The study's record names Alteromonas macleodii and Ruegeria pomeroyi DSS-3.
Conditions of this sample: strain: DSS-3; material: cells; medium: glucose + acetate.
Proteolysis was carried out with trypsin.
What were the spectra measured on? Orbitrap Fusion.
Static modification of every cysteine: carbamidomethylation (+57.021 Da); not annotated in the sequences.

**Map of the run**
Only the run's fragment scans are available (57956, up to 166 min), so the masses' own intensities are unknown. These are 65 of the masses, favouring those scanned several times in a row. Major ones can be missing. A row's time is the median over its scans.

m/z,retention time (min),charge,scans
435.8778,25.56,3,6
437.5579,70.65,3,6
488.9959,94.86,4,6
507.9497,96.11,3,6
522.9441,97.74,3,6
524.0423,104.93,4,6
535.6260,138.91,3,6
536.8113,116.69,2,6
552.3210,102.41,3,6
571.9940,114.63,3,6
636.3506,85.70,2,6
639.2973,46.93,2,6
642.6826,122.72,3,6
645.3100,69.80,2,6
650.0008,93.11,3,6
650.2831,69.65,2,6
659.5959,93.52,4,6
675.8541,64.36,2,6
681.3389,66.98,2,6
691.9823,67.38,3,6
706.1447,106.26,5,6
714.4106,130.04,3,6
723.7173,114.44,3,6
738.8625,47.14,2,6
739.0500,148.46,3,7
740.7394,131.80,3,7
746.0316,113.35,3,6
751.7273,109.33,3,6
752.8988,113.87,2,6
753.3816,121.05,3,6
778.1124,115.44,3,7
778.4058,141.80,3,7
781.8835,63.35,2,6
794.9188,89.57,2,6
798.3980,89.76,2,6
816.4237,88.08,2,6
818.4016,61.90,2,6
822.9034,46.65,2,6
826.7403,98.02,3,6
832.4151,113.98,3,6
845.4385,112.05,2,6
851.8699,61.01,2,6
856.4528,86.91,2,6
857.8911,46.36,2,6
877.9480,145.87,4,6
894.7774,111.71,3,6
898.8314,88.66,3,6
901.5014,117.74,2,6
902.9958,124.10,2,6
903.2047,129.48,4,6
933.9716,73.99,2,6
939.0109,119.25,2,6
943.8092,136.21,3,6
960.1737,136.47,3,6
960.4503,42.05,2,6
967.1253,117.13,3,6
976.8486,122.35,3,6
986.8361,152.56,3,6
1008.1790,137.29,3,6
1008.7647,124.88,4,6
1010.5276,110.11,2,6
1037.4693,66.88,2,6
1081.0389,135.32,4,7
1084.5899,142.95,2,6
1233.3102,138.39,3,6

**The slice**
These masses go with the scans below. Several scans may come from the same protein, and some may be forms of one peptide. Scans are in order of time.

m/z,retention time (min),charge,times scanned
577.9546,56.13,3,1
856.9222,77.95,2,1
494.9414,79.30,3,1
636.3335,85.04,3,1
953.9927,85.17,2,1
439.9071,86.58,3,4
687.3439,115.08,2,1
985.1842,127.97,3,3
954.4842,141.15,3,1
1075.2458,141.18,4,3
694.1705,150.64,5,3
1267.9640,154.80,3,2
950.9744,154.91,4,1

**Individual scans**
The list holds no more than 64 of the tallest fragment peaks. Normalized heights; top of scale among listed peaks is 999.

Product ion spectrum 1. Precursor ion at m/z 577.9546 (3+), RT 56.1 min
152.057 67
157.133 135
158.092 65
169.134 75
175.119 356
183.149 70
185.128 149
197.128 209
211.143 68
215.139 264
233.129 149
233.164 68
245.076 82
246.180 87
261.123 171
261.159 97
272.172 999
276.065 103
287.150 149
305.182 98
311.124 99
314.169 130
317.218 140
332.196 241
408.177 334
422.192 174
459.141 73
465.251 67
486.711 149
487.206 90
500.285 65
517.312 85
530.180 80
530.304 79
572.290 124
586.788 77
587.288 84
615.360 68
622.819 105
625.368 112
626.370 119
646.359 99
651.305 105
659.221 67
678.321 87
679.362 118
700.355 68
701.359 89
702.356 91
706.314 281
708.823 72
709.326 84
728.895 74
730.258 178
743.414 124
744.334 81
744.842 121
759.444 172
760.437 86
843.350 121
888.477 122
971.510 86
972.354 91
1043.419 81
Proposed peptide: DCVITVDQEGGRVQR
Match confidence: 0.90
From: beta-N-acetylhexosaminidase (SPO2502, Q5LQI8)
Annotation: 158.092 is y1-NH3+; 175.119 is y1+; 276.065 is b2+; 465.251 is y8++; 572.290 is y10++; 615.360 is y5+; 622.819 is y11++; 679.362 is y12++; 728.895 is y13++

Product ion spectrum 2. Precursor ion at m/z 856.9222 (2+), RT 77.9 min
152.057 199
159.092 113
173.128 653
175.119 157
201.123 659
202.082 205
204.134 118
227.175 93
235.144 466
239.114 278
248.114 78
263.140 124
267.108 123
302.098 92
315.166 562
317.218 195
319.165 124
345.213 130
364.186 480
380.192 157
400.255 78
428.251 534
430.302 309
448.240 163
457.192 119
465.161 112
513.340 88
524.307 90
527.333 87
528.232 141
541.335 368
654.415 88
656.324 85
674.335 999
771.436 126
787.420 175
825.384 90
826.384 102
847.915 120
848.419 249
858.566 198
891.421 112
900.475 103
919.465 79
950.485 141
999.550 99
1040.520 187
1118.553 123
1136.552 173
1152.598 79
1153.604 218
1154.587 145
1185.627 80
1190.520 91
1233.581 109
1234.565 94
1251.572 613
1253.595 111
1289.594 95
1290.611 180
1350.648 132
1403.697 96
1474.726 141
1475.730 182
Proposed peptide: HTALGDAQATAEVLCR
Match confidence: 0.90
From: DNA-directed DNA polymerase (SPO1807, Q5LSG1)
Annotation: 175.119 is y1+; 239.114 is b2+; 448.240 is y3+; 847.915 is precursor-H2O++; 848.419 is y7+; 919.465 is y8+; 1118.553 is y10+; 1233.581 is y11+; 1290.611 is y12+; 1403.697 is y13+; 1474.726 is y14+; 1475.730 is y14+ 13C
Apparently also in the isolation window: TVYVNGEYLPETEAK (2+, m/z 856.92): 201.123 is b2+; 364.186 is b3+; 674.335 is y6+; 787.420 is y7+; 950.485 is y8+; 1136.552 is y10+

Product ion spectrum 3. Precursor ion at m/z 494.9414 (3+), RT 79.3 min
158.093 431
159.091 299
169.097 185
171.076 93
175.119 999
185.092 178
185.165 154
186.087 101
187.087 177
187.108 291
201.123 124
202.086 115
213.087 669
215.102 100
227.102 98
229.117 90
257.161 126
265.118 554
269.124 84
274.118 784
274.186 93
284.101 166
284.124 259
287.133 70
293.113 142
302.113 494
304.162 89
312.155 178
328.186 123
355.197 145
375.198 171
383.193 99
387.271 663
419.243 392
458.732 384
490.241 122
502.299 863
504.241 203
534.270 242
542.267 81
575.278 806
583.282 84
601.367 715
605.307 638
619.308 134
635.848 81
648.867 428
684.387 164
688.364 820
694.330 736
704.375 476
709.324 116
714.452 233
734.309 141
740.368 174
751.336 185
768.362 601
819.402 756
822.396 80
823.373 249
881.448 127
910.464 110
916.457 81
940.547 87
Proposed peptide: unknown
Some peaks fit a peptide that may have been co-isolated: NAAREPEIVDLVR (3+, m/z 494.61): 175.119 is y1+; 186.087 is b2+; 274.186 is y2+; 387.271 is y3+; 502.299 is y4+; 542.267 is b5+; 601.367 is y5+; 714.452 is y6+; 768.362 is b7+; 881.448 is b8+; 940.547 is y8+

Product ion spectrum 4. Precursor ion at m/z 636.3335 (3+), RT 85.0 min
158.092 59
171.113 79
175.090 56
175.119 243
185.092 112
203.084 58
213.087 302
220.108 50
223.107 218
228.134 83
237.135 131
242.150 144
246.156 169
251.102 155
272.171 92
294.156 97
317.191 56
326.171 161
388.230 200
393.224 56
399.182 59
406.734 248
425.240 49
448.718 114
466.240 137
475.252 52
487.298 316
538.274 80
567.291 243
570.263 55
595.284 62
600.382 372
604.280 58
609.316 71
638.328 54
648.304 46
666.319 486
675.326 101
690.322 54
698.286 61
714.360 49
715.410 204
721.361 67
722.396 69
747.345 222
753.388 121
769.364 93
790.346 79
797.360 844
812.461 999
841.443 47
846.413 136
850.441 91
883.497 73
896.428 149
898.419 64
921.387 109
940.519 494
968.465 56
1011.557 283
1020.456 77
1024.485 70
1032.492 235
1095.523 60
Proposed peptide: VHGVSDAMVAGAPDIVAAAR
Match confidence: 0.99
From: DNA-directed DNA polymerase (SPO1807, Q5LSG1)
Annotation: 158.092 is y1-NH3+; 171.113 is internal VA; 175.090 is internal AM-CO; 175.119 is y1+; 185.092 is internal PD-CO; 203.084 is internal AM; 213.087 is internal PD; 228.134 is internal VAG; 237.135 is b2+; 242.150 is internal VAA; 246.156 is y2+; 294.156 is b3+; 317.191 is y3+; 326.171 is internal PDI; 388.230 is y4+; 393.224 is b4+; 399.182 is b8++; 406.734 is y8++; 425.240 is internal PDIV; 448.718 is b9++; 487.298 is y5+; 567.291 is a6+; 595.284 is b6+; 600.382 is y6+; 638.328 is a7+; 648.304 is b7-H2O+; 666.319 is b7+; 715.410 is y7+; 769.364 is a8+; 797.360 is b8+; 812.461 is y8+; 883.497 is y9+; 896.428 is b9+; 940.519 is y10+; 1011.557 is y11+; 1024.485 is b11+; 1095.523 is b12+
Apparently also in the isolation window: SYVMDAWGDAR (2+, m/z 635.78): 251.102 is b2+; 604.280 is y5+; 790.346 is y7+; 921.387 is y8+; 1020.456 is y9+

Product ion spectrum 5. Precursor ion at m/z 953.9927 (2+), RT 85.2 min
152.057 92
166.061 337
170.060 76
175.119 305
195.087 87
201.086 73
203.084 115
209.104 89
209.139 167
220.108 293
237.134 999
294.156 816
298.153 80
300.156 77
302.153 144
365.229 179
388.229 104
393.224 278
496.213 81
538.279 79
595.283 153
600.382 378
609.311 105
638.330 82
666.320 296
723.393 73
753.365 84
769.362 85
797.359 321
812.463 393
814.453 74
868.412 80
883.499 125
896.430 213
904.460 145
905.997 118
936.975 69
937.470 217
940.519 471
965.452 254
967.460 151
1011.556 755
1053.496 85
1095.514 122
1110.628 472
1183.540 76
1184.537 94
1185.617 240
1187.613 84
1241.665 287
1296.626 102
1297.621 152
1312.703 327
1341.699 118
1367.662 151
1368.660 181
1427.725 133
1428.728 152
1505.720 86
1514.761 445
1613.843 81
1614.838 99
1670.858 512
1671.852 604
The same neutral mass as scan 4, at another charge and at about the same time. The peaks in common include that scan's b12+, y1+, y4+, y6+, y8+, y9+, y10+ and y11+.
Proposed peptide: VHGVSDAMVAGAPDIVAAAR
Match confidence: 0.99
From: DNA-directed DNA polymerase (SPO1807, Q5LSG1)
Annotation: 175.119 is y1+; 195.087 is internal HG; 203.084 is internal AM; 209.139 is a2+; 237.134 is b2+; 294.156 is b3+; 302.153 is internal AMV; 365.229 is a4+; 388.229 is y4+; 393.224 is b4+; 595.283 is b6+; 600.382 is y6+; 666.320 is b7+; 769.362 is a8+; 797.359 is b8+; 812.463 is y8+; 883.499 is y9+; 896.430 is b9+; 904.460 is y19++; 940.519 is y10+; 967.460 is b10+; 1011.556 is y11+; 1095.514 is b12+; 1110.628 is y12+; 1241.665 is y13+; 1312.703 is y14+; 1427.725 is y15+; 1428.728 is y15+ 13C; 1514.761 is y16+; 1613.843 is y17+; 1614.838 is y17+ 13C; 1670.858 is y18+; 1671.852 is y18+ 13C

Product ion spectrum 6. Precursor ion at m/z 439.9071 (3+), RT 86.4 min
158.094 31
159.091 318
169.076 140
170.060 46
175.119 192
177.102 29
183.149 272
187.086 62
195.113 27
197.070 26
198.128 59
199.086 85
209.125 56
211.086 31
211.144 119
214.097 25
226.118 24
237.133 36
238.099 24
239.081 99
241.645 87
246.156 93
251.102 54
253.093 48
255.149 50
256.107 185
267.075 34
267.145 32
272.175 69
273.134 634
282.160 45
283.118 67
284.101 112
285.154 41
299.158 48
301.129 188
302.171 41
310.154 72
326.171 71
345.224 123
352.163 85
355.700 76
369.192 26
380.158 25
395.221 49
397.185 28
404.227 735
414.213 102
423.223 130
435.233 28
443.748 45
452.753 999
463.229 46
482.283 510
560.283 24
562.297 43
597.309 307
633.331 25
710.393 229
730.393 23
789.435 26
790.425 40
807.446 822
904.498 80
Proposed peptide: NWLPPLDHVAR
Match confidence: 0.99
From: beta-N-acetylhexosaminidase (SPO2502, Q5LQI8)
Annotation: 158.094 is y1-NH3+; 159.091 is imm(W); 175.119 is y1+; 183.149 is internal LP-CO; 195.113 is internal PP; 211.144 is internal LP; 237.133 is internal HV; 241.645 is y4++; 246.156 is y2+; 253.093 is internal DH; 273.134 is a2+; 283.118 is b2-H2O+; 284.101 is b2-NH3+; 299.158 is y5++; 301.129 is b2+; 302.171 is y8+++; 326.171 is internal PLD; 345.224 is y3+; 352.163 is internal DHV; 355.700 is y6++; 395.221 is y7-H2O++; 397.185 is b3-NH3+; 404.227 is y7++; 414.213 is b3+; 423.223 is internal PPLD; 443.748 is y8-H2O++; 452.753 is y8++; 463.229 is internal PLDH; 482.283 is y4+; 560.283 is internal PPLDH; 562.297 is internal PLDHV; 597.309 is y5+; 633.331 is internal PLDHVA; 710.393 is y6+; 789.435 is y7-H2O+; 790.425 is y7-NH3+; 807.446 is y7+; 904.498 is y8+

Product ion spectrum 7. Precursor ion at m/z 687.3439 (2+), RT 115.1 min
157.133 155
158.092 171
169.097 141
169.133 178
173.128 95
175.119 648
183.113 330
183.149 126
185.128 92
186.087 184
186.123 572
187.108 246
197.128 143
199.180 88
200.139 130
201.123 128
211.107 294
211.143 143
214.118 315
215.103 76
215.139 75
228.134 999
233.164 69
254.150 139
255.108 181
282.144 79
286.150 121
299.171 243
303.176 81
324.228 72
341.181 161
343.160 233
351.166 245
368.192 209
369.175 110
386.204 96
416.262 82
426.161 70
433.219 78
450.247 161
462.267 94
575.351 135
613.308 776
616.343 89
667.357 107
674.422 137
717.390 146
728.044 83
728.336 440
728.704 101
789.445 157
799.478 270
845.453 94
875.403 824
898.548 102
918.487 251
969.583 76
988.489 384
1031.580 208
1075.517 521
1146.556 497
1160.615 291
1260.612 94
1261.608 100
Proposed peptide: LNASLFDYFQR
Match confidence: 0.99
From: DNA-directed DNA polymerase (SPO1807, Q5LSG1)
Annotation: 158.092 is y1-NH3+; 173.128 is internal SL-CO; 175.119 is y1+; 183.113 is internal SL-H2O; 186.087 is internal NA; 200.139 is a2+; 201.123 is internal SL; 211.107 is b2-NH3+; 228.134 is b2+; 282.144 is b3-NH3+; 286.150 is y2-NH3+; 299.171 is b3+; 303.176 is y2+; 368.192 is b4-H2O+; 369.175 is b4-NH3+; 386.204 is b4+; 433.219 is y3-NH3+; 450.247 is y3+; 613.308 is y4+; 728.336 is y5+; 875.403 is y6+; 988.489 is y7+; 1075.517 is y8+; 1146.556 is y9+

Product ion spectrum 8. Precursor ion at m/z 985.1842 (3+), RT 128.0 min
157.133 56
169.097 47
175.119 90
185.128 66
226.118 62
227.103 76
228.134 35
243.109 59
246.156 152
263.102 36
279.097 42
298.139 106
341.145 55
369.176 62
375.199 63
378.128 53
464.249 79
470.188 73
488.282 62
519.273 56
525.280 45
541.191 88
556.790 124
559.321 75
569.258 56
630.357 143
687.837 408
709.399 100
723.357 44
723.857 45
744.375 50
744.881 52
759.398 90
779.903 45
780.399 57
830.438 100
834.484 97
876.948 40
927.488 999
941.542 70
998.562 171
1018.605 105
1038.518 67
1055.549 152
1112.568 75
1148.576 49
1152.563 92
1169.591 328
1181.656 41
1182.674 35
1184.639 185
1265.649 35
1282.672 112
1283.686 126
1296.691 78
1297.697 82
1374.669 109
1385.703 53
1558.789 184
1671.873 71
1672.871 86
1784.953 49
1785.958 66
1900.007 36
Proposed peptide: IAPEAARPLVYDFDLLNQPAEAALEAR
Match confidence: 0.99
From: DNA-directed DNA polymerase (SPO1807, Q5LSG1)
Annotation: 157.133 is a2+; 169.097 is internal AP; 175.119 is y1+; 185.128 is b2+; 226.118 is internal QP; 227.103 is internal PE; 228.134 is internal LN; 243.109 is internal NQ; 246.156 is y2+; 263.102 is internal DF; 279.097 is internal YD; 298.139 is internal APE; 369.176 is internal APEA; 375.199 is y3+; 378.128 is internal DFD; 464.249 is y9++; 488.282 is y4+; 519.273 is y10-H2O++; 525.280 is internal PEAAR; 541.191 is internal YDFD; 559.321 is y5+; 630.357 is y6+; 709.399 is b7+; 759.398 is y7+; 779.903 is b14++; 780.399 is b14++ 13C; 830.438 is y8+; 927.488 is y9+; 1018.605 is b10+; 1038.518 is y10-NH3+; 1055.549 is y10+; 1152.563 is y11-NH3+; 1169.591 is y11+; 1181.656 is b11+; 1265.649 is y12-NH3+; 1282.672 is y12+; 1283.686 is y12+ 13C; 1296.691 is b12+; 1297.697 is b12+ 13C; 1558.789 is b14+; 1671.873 is b15+; 1672.871 is b15+ 13C; 1784.953 is b16+; 1785.958 is b16+ 13C

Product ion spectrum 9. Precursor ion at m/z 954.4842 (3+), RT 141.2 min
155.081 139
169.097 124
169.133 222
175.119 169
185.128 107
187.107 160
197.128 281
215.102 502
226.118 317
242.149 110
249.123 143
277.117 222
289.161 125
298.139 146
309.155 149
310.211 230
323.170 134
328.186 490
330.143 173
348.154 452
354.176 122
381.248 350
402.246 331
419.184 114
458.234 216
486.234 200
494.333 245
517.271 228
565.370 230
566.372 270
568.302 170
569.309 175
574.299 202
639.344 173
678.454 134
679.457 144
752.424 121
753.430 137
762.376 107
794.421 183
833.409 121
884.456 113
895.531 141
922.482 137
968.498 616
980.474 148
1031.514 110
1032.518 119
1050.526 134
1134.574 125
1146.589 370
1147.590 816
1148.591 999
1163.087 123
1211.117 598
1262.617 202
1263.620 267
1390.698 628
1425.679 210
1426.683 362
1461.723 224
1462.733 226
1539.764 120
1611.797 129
Proposed peptide: no peptide assigned

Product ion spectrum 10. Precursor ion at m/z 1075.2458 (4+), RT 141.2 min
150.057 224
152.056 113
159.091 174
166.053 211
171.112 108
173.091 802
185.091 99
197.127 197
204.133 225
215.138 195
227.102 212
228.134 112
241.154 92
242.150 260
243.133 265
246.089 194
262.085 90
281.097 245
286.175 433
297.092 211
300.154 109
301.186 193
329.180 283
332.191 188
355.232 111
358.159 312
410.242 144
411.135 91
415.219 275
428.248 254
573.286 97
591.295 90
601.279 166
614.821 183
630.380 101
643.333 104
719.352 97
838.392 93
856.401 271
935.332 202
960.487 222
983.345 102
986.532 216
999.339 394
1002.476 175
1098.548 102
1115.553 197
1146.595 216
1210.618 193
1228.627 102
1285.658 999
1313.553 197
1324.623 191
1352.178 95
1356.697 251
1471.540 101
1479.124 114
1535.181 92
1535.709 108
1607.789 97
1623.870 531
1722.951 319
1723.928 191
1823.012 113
Proposed peptide: unassigned

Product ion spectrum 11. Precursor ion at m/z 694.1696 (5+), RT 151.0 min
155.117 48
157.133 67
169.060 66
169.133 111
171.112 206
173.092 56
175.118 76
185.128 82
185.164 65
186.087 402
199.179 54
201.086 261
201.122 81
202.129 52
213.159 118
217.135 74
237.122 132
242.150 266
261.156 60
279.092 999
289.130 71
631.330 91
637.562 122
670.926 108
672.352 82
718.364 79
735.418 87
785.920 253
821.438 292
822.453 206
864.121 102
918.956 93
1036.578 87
Proposed peptide: no reliable match

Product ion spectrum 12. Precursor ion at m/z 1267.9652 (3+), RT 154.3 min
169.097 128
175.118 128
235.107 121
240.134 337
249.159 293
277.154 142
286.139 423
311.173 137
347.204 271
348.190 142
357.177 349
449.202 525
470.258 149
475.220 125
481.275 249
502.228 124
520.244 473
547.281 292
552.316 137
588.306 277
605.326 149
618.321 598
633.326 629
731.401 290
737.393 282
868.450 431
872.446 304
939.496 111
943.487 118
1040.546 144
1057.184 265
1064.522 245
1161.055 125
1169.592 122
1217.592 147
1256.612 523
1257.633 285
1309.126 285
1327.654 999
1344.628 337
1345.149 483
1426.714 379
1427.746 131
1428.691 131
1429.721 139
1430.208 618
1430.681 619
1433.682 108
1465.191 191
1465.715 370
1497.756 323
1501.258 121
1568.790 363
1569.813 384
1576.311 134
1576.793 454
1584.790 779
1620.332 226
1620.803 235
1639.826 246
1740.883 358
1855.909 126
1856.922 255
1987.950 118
Proposed peptide: YLGDLAPAAAGLAGQLSSSAMDTAAAVASETAHLAAETAR isolated at M+1
Match confidence: 0.98
From: DNA-directed DNA polymerase (SPO1807, Q5LSG1)
Annotation: 169.097 is internal AP; 175.118 is y1+; 240.134 is internal APA; 249.159 is a2+; 277.154 is b2+; 286.139 is internal LGD; 347.204 is y3+; 357.177 is internal GDLA; 449.202 is b4+; 470.258 is y9++; 481.275 is internal PAAAGL; 547.281 is y5+; 605.326 is a6+; 618.321 is y6+; 633.326 is b6+; 731.401 is y7+; 868.450 is y8+; 872.446 is b9+; 939.496 is y9+; 943.487 is b10+; 1040.546 is y10+; 1064.522 is y22-NH3++; 1169.592 is y11+; 1256.612 is y12+; 1309.126 is y27++; 1327.654 is y13+; 1344.628 is y28++; 1426.714 is y14+; 1429.721 is y30++; 1465.191 is y31++; 1497.756 is y15+; 1568.790 is y16+; 1569.813 is b17+; 1584.790 is y34++; 1620.332 is y35++; 1639.826 is y17+; 1740.883 is y18+; 1855.909 is y19+; 1856.922 is y19+ 13C

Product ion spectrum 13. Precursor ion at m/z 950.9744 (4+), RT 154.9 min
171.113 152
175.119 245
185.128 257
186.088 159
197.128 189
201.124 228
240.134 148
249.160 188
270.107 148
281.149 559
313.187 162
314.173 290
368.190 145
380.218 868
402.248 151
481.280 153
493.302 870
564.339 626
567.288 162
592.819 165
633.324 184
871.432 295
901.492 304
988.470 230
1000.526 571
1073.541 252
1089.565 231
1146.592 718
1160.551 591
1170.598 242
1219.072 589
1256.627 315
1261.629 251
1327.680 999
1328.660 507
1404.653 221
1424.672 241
Proposed peptide: YLGDLAPAAAGLAGQLSSSAMDTAAAVASETAHLAAETAR
Match confidence: 0.60
From: DNA-directed DNA polymerase (SPO1807, Q5LSG1), if the peptide is right
Annotation: 175.119 is y1+; 249.160 is a2+; 633.324 is b6+; 1000.526 is b11+; 1256.627 is y12+; 1327.680 is y13+

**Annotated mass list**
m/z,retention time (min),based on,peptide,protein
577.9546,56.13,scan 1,DCVITVDQEGGRVQR,beta-N-acetylhexosaminidase (Q5LQI8)
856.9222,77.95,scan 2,HTALGDAQATAEVLCR,DNA-directed DNA polymerase (Q5LSG1)
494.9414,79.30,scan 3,no label,-
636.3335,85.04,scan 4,VHGVSDAMVAGAPDIVAAAR,DNA-directed DNA polymerase (Q5LSG1)
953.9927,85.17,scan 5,VHGVSDAMVAGAPDIVAAAR,DNA-directed DNA polymerase (Q5LSG1)
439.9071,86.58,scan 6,NWLPPLDHVAR,beta-N-acetylhexosaminidase (Q5LQI8)
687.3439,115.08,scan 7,LNASLFDYFQR,DNA-directed DNA polymerase (Q5LSG1)
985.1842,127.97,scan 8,IAPEAARPLVYDFDLLNQPAEAALEAR,DNA-directed DNA polymerase (Q5LSG1)
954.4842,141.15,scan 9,no label,-
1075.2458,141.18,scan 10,no label,-
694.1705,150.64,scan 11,no label,-
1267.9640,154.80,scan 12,YLGDLAPAAAGLAGQLSSSAMDTAAAVASETAHLAAETAR isolated at M+1,DNA-directed DNA polymerase (Q5LSG1)
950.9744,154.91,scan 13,YLGDLAPAAAGLAGQLSSSAMDTAAAVASETAHLAAETAR (uncertain),"DNA-directed DNA polymerase (Q5LSG1), if the peptide is right"

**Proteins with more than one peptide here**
- Scans 1 and 6: 2 peptides of beta-N-acetylhexosaminidase (SPO2502, Q5LQI8). These scans cover residues 58-72 and 80-90 of its 335 residues.
- Scans 2, 4, 5, 7, 8 and 12: 5 peptides of DNA-directed DNA polymerase (SPO1807, Q5LSG1). These scans cover residues 102-141, 181-191, 245-271, 331-350 and 424-439 of its 470 residues. Scan 13 may belong here too.